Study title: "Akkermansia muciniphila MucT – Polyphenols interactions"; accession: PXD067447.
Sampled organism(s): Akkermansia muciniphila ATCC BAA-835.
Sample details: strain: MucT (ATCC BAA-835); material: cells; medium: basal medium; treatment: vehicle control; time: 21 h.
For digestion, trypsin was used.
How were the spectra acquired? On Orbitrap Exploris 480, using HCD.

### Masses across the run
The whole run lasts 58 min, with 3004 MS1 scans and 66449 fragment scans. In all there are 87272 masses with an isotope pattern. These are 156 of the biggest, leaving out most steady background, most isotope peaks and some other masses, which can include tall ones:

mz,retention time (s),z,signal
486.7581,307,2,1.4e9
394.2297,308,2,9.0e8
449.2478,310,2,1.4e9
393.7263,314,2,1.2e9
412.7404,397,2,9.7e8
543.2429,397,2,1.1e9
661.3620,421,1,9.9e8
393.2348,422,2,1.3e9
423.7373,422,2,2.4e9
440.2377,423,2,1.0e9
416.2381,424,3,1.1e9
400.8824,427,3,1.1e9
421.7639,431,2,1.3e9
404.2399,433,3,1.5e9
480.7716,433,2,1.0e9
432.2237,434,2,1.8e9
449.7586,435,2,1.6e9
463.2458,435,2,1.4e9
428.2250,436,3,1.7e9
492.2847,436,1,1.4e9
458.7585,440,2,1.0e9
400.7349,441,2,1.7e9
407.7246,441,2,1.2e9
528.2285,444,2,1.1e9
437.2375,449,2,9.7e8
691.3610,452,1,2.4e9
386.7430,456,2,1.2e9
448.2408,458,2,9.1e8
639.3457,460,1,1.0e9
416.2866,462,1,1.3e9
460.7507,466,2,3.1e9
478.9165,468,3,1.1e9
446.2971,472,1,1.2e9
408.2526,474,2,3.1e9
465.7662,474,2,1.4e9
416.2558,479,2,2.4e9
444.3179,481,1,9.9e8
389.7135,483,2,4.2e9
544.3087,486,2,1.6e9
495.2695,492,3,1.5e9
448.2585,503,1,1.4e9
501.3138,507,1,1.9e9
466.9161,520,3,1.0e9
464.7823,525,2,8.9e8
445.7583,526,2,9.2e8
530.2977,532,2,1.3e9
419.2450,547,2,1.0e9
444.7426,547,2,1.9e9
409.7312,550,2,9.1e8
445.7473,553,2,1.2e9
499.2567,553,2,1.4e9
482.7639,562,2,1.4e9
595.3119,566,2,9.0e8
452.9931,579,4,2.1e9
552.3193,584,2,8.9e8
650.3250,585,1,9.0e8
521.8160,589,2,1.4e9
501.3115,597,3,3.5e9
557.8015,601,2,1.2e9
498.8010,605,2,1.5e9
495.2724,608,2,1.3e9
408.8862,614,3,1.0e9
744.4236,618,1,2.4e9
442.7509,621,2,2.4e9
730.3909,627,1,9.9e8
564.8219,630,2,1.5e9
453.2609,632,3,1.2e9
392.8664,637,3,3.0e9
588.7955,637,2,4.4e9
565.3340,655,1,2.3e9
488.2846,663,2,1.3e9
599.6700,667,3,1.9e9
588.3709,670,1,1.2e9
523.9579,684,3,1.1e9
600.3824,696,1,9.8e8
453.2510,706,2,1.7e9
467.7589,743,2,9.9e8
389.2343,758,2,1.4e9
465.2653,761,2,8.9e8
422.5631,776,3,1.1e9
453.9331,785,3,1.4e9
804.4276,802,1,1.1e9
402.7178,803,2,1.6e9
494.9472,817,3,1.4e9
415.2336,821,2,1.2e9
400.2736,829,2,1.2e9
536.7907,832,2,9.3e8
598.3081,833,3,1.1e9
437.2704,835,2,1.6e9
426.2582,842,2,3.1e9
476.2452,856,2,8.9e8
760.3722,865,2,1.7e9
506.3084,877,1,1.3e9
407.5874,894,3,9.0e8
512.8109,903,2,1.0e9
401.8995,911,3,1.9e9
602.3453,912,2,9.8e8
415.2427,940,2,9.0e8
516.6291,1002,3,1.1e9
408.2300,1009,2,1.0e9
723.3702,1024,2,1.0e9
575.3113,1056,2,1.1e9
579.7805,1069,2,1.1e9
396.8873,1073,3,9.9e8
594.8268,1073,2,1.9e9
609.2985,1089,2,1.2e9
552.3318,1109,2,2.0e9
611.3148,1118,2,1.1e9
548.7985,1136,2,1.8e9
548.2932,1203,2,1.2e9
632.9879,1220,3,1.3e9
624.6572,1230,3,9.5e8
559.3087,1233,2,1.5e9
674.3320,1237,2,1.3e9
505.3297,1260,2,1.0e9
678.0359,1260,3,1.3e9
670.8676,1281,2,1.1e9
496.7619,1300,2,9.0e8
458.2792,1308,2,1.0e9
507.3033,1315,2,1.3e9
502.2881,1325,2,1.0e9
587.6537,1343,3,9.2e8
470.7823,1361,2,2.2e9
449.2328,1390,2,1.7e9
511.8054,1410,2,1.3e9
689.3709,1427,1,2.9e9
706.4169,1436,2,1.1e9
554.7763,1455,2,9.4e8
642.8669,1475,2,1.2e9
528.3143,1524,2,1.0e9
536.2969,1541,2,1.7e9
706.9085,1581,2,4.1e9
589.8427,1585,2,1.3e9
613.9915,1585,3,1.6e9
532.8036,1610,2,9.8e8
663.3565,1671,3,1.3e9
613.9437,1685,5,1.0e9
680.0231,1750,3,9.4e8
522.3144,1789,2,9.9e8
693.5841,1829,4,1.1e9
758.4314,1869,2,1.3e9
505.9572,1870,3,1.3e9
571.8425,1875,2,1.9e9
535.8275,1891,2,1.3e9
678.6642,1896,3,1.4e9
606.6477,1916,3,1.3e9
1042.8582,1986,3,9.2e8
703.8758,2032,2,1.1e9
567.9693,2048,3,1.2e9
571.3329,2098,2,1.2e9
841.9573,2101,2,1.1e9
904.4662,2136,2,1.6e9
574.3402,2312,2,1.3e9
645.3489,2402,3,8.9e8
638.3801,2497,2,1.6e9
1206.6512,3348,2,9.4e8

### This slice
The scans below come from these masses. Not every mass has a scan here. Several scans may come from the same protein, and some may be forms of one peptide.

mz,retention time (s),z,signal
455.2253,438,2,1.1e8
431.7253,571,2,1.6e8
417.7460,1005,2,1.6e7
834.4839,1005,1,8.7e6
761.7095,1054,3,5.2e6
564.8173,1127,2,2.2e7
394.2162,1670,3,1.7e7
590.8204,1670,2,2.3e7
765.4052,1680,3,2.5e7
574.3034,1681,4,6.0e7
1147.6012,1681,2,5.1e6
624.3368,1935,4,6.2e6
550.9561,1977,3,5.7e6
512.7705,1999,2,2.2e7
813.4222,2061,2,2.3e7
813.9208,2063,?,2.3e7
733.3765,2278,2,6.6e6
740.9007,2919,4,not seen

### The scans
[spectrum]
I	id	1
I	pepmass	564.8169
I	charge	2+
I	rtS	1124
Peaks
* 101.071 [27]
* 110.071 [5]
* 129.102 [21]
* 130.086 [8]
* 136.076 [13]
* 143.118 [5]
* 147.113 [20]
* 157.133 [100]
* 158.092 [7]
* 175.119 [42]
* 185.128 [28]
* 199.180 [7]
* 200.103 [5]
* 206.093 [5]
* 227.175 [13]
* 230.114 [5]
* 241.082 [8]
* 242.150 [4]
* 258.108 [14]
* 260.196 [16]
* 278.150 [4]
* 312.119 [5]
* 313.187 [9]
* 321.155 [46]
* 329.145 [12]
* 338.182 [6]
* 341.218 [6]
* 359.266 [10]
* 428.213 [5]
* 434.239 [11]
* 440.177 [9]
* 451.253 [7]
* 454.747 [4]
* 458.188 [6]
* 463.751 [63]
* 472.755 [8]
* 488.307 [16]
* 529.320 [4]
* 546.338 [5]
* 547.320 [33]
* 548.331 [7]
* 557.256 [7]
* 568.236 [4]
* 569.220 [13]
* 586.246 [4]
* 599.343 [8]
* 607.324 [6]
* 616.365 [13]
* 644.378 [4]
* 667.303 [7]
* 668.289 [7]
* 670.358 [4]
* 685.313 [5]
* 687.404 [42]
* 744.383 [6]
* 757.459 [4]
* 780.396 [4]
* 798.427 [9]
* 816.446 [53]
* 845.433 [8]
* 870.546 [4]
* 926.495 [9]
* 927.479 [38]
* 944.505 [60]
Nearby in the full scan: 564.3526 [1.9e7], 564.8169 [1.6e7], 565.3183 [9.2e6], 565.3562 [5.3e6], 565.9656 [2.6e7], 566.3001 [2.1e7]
Possible sequences:
  AIQEAQEVLK, almost certain
Protein: ATP synthase epsilon chain (atpC, B2UNX3)
Fragment assignments: {"imm. Q": 101.07, "y1-18": 129.10, "y1-17": 130.09, "y1": 147.11, "a2": 157.13, "b2": 185.13, "int(AQ)": 200.10, "int(QE-28)": 230.11, "int(IQ)": 242.15, "int(QE)": 258.11, "y2": 260.20, "b3": 313.19, "int(QEA)": 329.15, "y3": 359.27, "int(AQEV)": 428.21, "int(EAQE)": 458.19, "y8-18^2": 463.75, "y8^2": 472.76, "y4": 488.31, "y5-17": 599.34, "y5": 616.37, "y6": 687.40, "y7": 816.45, "y8-18": 926.50, "y8-17": 927.48, "y8": 944.51}

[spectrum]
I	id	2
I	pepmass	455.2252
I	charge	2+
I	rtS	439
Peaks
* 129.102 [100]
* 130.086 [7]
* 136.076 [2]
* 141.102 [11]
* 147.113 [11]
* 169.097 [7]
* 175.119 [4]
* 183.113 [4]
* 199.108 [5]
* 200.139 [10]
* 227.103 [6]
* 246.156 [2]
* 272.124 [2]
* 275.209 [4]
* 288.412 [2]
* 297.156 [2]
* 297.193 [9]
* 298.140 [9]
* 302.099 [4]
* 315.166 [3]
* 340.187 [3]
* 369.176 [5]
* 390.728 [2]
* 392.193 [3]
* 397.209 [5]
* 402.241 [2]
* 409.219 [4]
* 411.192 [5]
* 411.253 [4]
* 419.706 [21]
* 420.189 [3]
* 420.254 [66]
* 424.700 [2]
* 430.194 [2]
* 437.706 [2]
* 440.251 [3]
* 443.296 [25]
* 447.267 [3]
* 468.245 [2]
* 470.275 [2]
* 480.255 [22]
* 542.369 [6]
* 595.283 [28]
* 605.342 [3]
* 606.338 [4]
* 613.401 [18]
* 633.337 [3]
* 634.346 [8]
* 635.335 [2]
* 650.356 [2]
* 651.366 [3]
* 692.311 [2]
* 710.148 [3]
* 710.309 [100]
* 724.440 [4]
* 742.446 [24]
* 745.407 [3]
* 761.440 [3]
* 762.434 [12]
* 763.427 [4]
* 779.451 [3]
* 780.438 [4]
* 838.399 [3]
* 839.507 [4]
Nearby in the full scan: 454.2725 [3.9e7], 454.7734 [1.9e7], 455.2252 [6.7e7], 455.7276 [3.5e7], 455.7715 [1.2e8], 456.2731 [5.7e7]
Possible sequences:
  AKDDAYAR, almost certain
Protein: Nitroreductase (Amuc_2137, B2UPR8)
Fragment assignments: {"imm. Y": 136.08, "y1": 175.12, "b2-17": 183.11, "b2": 200.14, "y2": 246.16, "b3-18": 297.16, "int(DDA)": 302.10, "b3": 315.17, "y3-17": 392.19, "y3": 409.22, "y7-17^2": 411.19, "y7^2": 419.71, "b4": 430.19, "y4": 480.26, "y5": 595.28, "y6": 710.31, "y7": 838.40}
Looks chimeric with: APEAVPAKK/2 at m/z 455.77, with y1 147.11, b2 169.10, y2 275.21, b3 298.14, b4 369.18, y4 443.30, b5 468.25, y5 542.37, y6 613.40, y7 742.45

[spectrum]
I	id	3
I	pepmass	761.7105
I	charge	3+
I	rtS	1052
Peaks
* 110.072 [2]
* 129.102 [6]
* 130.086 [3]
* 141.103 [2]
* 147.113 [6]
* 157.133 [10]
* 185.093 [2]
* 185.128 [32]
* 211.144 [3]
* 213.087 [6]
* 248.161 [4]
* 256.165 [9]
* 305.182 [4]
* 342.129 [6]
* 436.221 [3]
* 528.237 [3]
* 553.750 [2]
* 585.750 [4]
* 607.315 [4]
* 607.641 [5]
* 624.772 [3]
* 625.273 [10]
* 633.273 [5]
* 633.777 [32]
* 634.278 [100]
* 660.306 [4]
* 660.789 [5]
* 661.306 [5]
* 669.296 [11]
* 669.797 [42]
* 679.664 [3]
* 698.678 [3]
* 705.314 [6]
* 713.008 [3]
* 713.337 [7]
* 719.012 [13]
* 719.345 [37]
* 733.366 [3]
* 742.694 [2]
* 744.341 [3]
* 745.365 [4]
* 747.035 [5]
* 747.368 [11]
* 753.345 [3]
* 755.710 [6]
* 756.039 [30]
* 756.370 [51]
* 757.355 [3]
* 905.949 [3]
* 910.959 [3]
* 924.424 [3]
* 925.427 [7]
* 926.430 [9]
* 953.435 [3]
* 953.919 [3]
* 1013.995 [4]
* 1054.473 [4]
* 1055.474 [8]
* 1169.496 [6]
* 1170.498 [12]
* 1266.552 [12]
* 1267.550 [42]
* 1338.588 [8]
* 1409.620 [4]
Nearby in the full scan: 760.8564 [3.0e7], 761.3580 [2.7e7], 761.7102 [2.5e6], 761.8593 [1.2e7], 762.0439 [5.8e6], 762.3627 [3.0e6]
Possible sequences:
  TRSEMSREEQARFEANLTK, about even
Protein: ATP synthase epsilon chain (atpC, B2UNX3), if the peptide is right
Fragment assignments: {"y1-18": 129.10, "y1-17": 130.09, "y1": 147.11, "y2": 248.16, "b9^2": 553.75, "p-18^3": 755.71, "p-17^3": 756.04, "p-17^3 M+1": 756.37, "b16-17^2": 953.44}
Looks chimeric with: IAAPDEYTSHMGTK/2 at m/z 760.86, with b2 185.13, b3 256.17, y3 305.18, y4 436.22, y8 924.42

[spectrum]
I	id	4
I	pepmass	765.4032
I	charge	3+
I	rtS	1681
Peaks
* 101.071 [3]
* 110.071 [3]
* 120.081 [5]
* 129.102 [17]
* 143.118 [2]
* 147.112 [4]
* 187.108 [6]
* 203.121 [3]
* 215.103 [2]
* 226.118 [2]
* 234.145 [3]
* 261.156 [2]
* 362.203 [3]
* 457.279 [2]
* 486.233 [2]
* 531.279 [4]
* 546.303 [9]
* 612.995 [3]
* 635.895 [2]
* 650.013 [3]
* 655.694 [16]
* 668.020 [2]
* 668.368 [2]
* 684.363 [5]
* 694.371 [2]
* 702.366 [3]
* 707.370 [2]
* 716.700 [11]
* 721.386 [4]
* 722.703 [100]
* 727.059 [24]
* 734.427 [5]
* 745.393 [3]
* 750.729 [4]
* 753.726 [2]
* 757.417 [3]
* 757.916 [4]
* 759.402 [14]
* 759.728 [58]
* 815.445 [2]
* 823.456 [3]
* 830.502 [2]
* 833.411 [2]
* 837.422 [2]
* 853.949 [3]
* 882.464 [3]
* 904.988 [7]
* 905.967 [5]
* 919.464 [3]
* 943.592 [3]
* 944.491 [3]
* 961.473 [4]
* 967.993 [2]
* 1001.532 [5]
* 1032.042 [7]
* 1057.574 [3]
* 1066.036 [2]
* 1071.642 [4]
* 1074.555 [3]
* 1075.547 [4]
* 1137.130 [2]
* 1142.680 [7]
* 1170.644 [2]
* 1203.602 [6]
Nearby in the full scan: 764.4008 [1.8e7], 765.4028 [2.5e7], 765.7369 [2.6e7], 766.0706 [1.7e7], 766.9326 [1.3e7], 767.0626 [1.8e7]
Possible sequences:
  DVDRYLAQIEFTRRPSAEK, almost certain
Protein: Nitroreductase (Amuc_2137, B2UPR8)
Fragment assignments: {"imm. Q": 101.07, "imm. F": 120.08, "y1-18": 129.10, "y1": 147.11, "a2": 187.11, "b2": 215.10, "b4": 486.23, "y5": 531.28, "y9^2": 546.30, "y16^3": 655.69, "y18^3": 727.06, "y13-18^2": 757.92, "p-18^3": 759.40, "p-17^3": 759.73, "y14^2": 823.46, "b7": 833.41, "b14^2": 882.46, "y15^2": 904.99, "b8": 961.47, "y17-17^2": 1032.04, "b18-17^2": 1066.04, "b9": 1074.56, "b10": 1203.60}

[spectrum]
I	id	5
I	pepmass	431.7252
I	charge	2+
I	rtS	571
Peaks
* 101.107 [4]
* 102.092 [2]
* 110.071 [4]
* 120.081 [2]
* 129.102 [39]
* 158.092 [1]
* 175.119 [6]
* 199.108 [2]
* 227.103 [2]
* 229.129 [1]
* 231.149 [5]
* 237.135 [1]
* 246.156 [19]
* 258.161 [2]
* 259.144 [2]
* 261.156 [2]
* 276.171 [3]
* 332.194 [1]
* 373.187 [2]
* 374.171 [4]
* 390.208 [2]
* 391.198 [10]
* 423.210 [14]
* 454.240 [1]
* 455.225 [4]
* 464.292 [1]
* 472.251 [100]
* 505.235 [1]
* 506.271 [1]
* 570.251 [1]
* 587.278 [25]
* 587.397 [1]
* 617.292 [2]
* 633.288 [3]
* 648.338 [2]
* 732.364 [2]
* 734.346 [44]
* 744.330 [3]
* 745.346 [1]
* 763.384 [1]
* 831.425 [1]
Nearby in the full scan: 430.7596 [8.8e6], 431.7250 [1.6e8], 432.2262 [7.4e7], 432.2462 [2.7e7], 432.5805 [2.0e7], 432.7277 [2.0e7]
Possible sequences:
  KFDPEAR, almost certain
Protein: Nitroreductase (Amuc_2137, B2UPR8)
Fragment assignments: {"a1": 101.11, "imm. F": 120.08, "y1-17": 158.09, "y1": 175.12, "int(PE-28)": 199.11, "int(PE)": 227.10, "y2-17": 229.13, "y2": 246.16, "b2-18": 258.16, "b2-17": 259.14, "b2": 276.17, "b3-18": 373.19, "b3-17": 374.17, "b3": 391.20, "p-17^2": 423.21, "y4-18": 454.24, "y4-17": 455.23, "y4": 472.25, "y5-17": 570.25, "y5": 587.28, "b5": 617.29, "y6": 734.35}

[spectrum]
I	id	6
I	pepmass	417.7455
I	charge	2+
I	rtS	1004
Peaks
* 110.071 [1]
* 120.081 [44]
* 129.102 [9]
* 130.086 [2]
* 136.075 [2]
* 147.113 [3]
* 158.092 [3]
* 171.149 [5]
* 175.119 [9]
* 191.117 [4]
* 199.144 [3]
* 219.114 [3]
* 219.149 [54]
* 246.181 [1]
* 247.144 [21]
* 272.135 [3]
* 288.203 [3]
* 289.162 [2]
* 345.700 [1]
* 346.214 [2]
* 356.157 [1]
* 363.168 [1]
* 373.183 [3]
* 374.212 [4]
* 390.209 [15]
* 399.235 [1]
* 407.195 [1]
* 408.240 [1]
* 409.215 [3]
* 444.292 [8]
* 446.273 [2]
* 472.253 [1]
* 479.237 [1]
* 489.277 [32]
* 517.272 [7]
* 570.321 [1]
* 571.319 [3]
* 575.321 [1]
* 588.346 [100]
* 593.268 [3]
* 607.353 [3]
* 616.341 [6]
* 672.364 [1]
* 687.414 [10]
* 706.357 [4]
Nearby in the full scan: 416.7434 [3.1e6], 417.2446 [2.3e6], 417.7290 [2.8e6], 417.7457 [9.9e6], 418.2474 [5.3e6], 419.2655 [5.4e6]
Possible sequences:
  FVVVTNR, almost certain
Protein: Nitroreductase (Amuc_2137, B2UPR8)
Fragment assignments: {"imm. F": 120.08, "y1-17": 158.09, "int(VV-28)": 171.15, "y1": 175.12, "int(VV)": 199.14, "a2": 219.15, "b2": 247.14, "y2-17": 272.14, "y2": 289.16, "b3": 346.21, "y3-17": 373.18, "y3": 390.21, "y4-17": 472.25, "y4": 489.28, "y5-17": 571.32, "y5": 588.35, "y6": 687.41}

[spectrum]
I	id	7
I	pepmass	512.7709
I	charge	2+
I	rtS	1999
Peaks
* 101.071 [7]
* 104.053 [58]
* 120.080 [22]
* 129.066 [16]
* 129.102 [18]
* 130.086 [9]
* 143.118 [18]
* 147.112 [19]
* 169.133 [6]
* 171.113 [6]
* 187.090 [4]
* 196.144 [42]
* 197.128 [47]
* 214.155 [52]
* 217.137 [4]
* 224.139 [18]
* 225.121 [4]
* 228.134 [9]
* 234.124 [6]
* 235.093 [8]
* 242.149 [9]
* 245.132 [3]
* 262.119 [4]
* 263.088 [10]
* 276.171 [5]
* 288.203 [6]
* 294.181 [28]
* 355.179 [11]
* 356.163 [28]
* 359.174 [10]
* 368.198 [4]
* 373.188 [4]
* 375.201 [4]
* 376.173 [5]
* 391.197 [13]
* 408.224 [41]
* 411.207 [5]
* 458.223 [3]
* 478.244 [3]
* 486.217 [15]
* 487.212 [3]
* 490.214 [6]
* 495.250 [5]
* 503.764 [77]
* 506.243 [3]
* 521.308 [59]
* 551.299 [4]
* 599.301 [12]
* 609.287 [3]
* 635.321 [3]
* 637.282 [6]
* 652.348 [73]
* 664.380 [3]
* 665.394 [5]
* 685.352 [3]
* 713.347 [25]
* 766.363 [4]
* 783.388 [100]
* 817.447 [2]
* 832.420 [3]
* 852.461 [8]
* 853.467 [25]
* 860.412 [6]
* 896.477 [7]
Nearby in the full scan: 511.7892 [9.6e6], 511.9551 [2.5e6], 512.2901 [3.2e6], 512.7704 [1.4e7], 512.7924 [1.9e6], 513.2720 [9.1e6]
Possible sequences:
  QIMMLNFK, almost certain
Protein: ATP synthase epsilon chain (atpC, B2UNX3)
Fragment assignments: {"a1": 101.07, "imm. M": 104.05, "imm. F": 120.08, "y1-18": 129.10, "y1-17": 130.09, "y1": 147.11, "a2": 214.16, "int(IM-28)": 217.14, "b2-18": 224.14, "b2-17": 225.12, "int(LN)": 228.13, "int(NF-28)": 234.12, "int(MM-28)": 235.09, "b2": 242.15, "int(IM)": 245.13, "int(NF)": 262.12, "int(MM)": 263.09, "y2-18": 276.17, "y2": 294.18, "b3-18": 355.18, "b3-17": 356.16, "int(MLN)": 359.17, "b3": 373.19, "int(LNF)": 375.20, "int(IMM)": 376.17, "y3-17": 391.20, "y3": 408.22, "b4-18": 486.22, "int(MMLN)": 490.21, "p-18^2": 503.76, "int(MLNF)": 506.24, "y4": 521.31, "b5-18": 599.30, "y5-17": 635.32, "y5": 652.35, "b6-18": 713.35, "y6-17": 766.36, "y6": 783.39, "b7-18": 860.41, "y7": 896.48}

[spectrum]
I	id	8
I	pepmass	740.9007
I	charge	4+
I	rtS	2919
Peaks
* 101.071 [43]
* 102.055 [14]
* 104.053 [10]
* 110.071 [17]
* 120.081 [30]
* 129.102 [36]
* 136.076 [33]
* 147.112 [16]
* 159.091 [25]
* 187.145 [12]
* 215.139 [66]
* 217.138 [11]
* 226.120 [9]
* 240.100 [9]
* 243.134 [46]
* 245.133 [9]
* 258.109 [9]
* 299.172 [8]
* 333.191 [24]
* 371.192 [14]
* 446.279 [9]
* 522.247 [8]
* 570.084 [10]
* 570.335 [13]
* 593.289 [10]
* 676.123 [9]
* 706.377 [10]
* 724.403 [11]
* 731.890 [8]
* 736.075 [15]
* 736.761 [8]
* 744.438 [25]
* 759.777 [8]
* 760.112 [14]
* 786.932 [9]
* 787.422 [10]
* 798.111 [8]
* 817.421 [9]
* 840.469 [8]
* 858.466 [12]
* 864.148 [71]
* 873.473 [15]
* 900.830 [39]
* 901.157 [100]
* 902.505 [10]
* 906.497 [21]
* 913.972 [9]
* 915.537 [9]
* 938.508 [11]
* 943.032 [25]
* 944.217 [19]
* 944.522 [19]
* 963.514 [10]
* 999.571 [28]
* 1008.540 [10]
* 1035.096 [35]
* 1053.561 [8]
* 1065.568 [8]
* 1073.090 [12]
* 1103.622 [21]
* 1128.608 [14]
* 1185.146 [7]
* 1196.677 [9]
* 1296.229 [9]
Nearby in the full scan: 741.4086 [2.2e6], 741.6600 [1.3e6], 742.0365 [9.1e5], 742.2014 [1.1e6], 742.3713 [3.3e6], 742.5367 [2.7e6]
Possible sequences:
  LEQPTWHALAESLRLSPSSLGLQLWK, highly likely
Protein: Nitroreductase (Amuc_2137, B2UPR8)
Fragment assignments: {"imm. Q": 101.07, "imm. E": 102.06, "imm. H": 110.07, "y1-18": 129.10, "y1": 147.11, "imm. W": 159.09, "a2": 215.14, "int(QP)": 226.12, "int(EQ-18)": 240.10, "b2": 243.13, "int(EQ)": 258.11, "int(GLQ)": 299.17, "y2": 333.19, "b3": 371.19, "y3": 446.28, "int(PTWH)": 522.25, "y20^3": 736.08, "y6": 744.44, "y21^3": 798.11, "y23^3": 864.15, "b15^2": 873.47, "y17^2": 943.03, "y18^2": 999.57, "y19^2": 1035.10, "y20^2": 1103.62, "b21-18^2": 1128.61, "b22-18^2": 1185.15, "y21^2": 1196.68}

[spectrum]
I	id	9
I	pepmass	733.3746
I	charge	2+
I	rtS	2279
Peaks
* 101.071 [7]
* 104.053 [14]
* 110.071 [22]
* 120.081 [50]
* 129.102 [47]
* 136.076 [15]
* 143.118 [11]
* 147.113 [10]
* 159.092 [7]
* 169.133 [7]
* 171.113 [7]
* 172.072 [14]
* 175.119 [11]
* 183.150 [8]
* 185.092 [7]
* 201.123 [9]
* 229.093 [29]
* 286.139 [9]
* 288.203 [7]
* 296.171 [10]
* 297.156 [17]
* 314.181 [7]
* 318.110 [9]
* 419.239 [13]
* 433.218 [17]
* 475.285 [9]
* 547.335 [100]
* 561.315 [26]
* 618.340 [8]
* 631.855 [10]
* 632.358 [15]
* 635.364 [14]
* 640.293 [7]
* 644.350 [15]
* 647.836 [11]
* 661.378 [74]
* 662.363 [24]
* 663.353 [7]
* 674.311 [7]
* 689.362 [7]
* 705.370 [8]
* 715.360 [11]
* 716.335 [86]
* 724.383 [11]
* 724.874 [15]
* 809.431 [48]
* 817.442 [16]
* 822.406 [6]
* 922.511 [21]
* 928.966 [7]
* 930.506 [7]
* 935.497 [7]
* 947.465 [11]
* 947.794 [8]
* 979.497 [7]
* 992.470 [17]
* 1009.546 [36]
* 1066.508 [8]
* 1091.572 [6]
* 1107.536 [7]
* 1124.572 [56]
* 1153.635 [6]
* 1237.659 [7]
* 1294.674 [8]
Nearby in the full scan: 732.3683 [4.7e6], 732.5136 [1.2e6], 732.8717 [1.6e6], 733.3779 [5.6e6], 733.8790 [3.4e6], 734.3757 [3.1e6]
Possible sequences:
  GNGLDSLFDPFRK, almost certain
Protein: DUF3820 family protein (Amuc_1016, B2UQV7)
Fragment assignments: {"imm. F": 120.08, "y1-18": 129.10, "int(GL-28)": 143.12, "y1": 147.11, "int(GL)": 171.11, "b2": 172.07, "int(SL)": 201.12, "b3": 229.09, "int(GLD)": 286.14, "y4": 547.34, "b7-17": 640.29, "y5-18": 644.35, "y5": 662.36, "y6": 809.43, "y7": 922.51, "y8": 1009.55, "y9": 1124.57, "y10": 1237.66, "y11": 1294.67}

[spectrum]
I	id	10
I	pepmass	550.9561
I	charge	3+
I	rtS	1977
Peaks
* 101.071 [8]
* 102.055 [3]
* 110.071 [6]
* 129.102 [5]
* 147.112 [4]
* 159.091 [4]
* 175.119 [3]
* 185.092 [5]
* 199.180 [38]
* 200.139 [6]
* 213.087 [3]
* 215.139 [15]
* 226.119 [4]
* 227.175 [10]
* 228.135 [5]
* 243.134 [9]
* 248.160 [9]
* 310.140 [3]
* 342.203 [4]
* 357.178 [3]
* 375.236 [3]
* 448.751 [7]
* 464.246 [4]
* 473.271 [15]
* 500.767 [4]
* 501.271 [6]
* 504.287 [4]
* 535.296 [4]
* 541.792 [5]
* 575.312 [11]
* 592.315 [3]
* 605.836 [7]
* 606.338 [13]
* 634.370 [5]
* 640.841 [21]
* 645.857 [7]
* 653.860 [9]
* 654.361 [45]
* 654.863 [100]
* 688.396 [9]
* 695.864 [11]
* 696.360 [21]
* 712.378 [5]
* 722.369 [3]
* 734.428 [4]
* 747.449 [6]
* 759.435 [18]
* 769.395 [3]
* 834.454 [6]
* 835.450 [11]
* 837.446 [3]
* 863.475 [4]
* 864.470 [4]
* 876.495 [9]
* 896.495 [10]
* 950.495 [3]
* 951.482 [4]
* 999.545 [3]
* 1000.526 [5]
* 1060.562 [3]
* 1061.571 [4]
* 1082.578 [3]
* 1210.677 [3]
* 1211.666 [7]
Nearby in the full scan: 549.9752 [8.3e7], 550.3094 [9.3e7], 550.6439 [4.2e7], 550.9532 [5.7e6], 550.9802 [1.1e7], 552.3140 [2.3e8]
Possible sequences:
  LEQPTWHALAESLR, almost certain
Protein: Nitroreductase (Amuc_2137, B2UPR8)
Fragment assignments: {"imm. Q": 101.07, "imm. E": 102.06, "imm. H": 110.07, "imm. W": 159.09, "y1": 175.12, "a2": 215.14, "b2": 243.13, "y3": 375.24, "y8^2": 448.75, "y9^2": 541.79, "y5": 575.31, "y10^2": 592.32, "y11^2": 640.84, "y6": 688.40, "y12-18^2": 695.86, "y12-17^2": 696.36, "y7": 759.44, "y13^2": 769.40, "y8": 896.50, "y9": 1082.58}

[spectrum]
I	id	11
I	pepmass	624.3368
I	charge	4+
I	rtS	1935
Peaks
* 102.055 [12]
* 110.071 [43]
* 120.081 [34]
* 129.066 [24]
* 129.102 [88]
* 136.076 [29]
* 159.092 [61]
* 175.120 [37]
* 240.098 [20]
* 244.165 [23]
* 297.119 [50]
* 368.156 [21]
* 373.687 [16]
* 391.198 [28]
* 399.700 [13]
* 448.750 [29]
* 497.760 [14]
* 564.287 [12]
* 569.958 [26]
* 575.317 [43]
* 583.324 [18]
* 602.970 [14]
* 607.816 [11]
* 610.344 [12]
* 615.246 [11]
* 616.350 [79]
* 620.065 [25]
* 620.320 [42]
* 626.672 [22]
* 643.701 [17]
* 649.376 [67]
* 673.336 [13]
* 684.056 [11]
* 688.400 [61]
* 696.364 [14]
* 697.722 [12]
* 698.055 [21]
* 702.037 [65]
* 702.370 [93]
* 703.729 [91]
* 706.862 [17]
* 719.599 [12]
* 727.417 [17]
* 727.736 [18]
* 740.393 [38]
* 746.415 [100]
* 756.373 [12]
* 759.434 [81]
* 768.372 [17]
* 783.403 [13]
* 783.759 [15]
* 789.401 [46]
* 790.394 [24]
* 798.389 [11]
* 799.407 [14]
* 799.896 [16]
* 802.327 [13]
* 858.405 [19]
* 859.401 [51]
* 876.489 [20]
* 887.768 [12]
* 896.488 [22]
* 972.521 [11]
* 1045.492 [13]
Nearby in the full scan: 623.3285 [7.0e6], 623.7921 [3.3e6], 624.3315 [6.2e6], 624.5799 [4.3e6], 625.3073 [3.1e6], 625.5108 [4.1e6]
Possible sequences:
  KFDPEARIEKPTWHALAESLR, highly likely
Protein: a variant or close relative of Nitroreductase (Amuc_2137, B2UPR8)
Fragment assignments: {"imm. E": 102.06, "imm. H": 110.07, "imm. F": 120.08, "imm. W": 159.09, "y1": 175.12, "b3": 391.20, "y8^2": 448.75, "y5": 575.32, "b15^3": 602.97, "y16^3": 626.67, "y6": 688.40, "y12-17^2": 696.36, "y18^3": 702.04, "y18^3 M+1": 702.37, "y19^3": 740.39, "y7": 759.43, "y20^3": 789.40, "y8": 896.49}

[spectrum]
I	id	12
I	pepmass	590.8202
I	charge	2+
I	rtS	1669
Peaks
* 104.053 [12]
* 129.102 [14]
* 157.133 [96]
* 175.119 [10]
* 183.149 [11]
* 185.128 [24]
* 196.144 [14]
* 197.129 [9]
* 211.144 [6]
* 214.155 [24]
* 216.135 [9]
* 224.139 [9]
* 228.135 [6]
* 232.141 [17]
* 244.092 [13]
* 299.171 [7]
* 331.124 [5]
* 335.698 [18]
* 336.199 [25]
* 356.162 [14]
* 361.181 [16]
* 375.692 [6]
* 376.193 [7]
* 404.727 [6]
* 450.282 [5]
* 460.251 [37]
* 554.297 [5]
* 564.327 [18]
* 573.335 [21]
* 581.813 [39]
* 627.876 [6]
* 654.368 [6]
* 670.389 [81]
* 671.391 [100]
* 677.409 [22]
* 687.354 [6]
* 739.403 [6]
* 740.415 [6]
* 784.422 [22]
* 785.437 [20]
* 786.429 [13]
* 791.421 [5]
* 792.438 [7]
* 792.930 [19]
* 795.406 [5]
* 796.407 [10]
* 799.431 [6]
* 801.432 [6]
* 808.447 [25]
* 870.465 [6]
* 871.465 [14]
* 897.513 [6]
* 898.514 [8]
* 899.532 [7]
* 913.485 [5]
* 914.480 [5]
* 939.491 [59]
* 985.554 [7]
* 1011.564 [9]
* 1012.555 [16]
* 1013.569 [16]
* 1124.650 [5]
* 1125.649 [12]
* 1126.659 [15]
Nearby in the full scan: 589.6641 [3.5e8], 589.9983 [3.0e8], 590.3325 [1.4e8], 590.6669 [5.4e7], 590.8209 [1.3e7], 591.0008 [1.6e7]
Relative to scan 7, the neutral mass is about 156.10 Da heavier. Moved by the same mass: scan 7's y2 to 450.28 (y3 here), y3 to 564.33 (y4 here), y4 to 677.41 (y5 here), y5 to 808.45 (y6 here), y6 to 939.49 (y7 here).
Possible sequences:
  QIMMLNFKR, almost certain
Protein: ATP synthase epsilon chain (atpC, B2UNX3)
Fragment assignments: {"imm. M": 104.05, "y1": 175.12, "a2": 214.16, "b2-18": 224.14, "b3-17": 356.16, "y6^2": 404.73, "y3": 450.28, "y4": 564.33, "p-18^2": 581.81, "y5": 677.41, "y6-17": 791.42, "y6": 808.45, "y7": 939.49}
Looks chimeric with: AINESKLNLNPLVEGR/3 at m/z 589.66, with b2 185.13, y2 232.14, b3 299.17, y3 361.18, y4 460.25, y5 573.34, y6 670.39, b8 870.47, y8 897.51, y9 1011.56

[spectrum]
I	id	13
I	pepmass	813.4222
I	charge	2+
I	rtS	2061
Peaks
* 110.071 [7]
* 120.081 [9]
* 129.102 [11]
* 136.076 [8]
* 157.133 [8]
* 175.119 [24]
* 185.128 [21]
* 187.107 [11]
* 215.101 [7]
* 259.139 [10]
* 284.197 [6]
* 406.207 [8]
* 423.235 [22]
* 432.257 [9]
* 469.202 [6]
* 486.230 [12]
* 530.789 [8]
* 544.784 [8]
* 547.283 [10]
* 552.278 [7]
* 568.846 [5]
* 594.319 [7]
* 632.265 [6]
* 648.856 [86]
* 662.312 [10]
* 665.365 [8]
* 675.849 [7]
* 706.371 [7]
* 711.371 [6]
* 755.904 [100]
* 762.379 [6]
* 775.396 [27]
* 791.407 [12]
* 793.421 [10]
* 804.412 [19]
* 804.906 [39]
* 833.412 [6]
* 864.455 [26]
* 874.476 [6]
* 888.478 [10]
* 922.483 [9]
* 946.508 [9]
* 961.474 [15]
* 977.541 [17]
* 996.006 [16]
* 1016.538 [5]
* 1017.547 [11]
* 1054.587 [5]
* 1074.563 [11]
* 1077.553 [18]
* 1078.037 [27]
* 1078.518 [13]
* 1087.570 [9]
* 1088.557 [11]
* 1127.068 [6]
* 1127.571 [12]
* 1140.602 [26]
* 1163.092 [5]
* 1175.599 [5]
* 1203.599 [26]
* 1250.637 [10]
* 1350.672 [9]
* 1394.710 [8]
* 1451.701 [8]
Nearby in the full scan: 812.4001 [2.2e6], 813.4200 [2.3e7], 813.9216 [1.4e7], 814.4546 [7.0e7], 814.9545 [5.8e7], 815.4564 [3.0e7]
Against scan 4, this peptide measures about 668.36 Da lighter. Recurring here: that scan's b2, b4, b7, b8, b9 and b10.
Possible sequences:
  DVDRYLAQIEFTR, almost certain
Protein: Nitroreductase (Amuc_2137, B2UPR8)
Fragment assignments: {"imm. F": 120.08, "imm. Y": 136.08, "y1": 175.12, "a2": 187.11, "b2": 215.10, "y2-17": 259.14, "y3-17": 406.21, "y3": 423.24, "b4-17": 469.20, "b4": 486.23, "y4": 552.28, "b5-17": 632.27, "y10^2": 648.86, "y5": 665.37, "y11^2": 706.37, "y12^2": 755.90, "b6": 762.38, "y6": 793.42, "p-18^2": 804.41, "p-17^2": 804.91, "b7": 833.41, "y7": 864.46, "b8": 961.47, "y8": 977.54, "b9": 1074.56, "y9": 1140.60, "a10": 1175.60, "b10": 1203.60, "b11": 1350.67, "y11-17": 1394.71}
Looks chimeric with: LAVYFSNRHVYAQIIDDTVGR/3 at m/z 813.09, with b2 185.13, b3 284.20, y4 432.26, y5 547.28, y6 662.31, y7 775.40, y8 888.48, y9 1016.54, y10 1087.57, b9 1088.56, y11 1250.64

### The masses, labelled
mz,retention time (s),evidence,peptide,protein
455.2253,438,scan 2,AKDDAYAR,Nitroreductase (B2UPR8)
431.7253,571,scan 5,KFDPEAR,Nitroreductase (B2UPR8)
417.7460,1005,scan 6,FVVVTNR,Nitroreductase (B2UPR8)
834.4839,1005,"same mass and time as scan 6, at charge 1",FVVVTNR,Nitroreductase (B2UPR8)
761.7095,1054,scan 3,TRSEMSREEQARFEANLTK (uncertain),"atpC, if the peptide is right"
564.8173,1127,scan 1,AIQEAQEVLK,atpC
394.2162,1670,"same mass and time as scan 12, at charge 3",QIMMLNFKR,atpC
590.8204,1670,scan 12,QIMMLNFKR,atpC
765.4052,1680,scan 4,DVDRYLAQIEFTRRPSAEK,Nitroreductase (B2UPR8)
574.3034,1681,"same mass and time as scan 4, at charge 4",DVDRYLAQIEFTRRPSAEK,Nitroreductase (B2UPR8)
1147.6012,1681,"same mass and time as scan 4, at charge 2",DVDRYLAQIEFTRRPSAEK,Nitroreductase (B2UPR8)
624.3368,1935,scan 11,KFDPEARIEKPTWHALAESLR,a variant or close relative of Nitroreductase (B2UPR8)
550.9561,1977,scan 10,LEQPTWHALAESLR,Nitroreductase (B2UPR8)
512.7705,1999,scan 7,QIMMLNFK,atpC
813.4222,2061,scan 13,DVDRYLAQIEFTR,Nitroreductase (B2UPR8)
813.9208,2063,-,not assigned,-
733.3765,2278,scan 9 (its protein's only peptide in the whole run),GNGLDSLFDPFRK,DUF3820 family protein (B2UQV7) (rests on one peptide)
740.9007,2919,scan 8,LEQPTWHALAESLRLSPSSLGLQLWK,Nitroreductase (B2UPR8)

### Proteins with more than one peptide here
- Scans 1, 7 and 12: 3 peptides of ATP synthase epsilon chain (atpC, B2UNX3). These scans cover residues 96-105 and 125-133 of its 140 residues. Scan 3 may belong here too.
- Scans 2, 4, 5, 6, 8, 10, 11 and 13: 8 peptides of Nitroreductase (Amuc_2137, B2UPR8) or of its close relatives.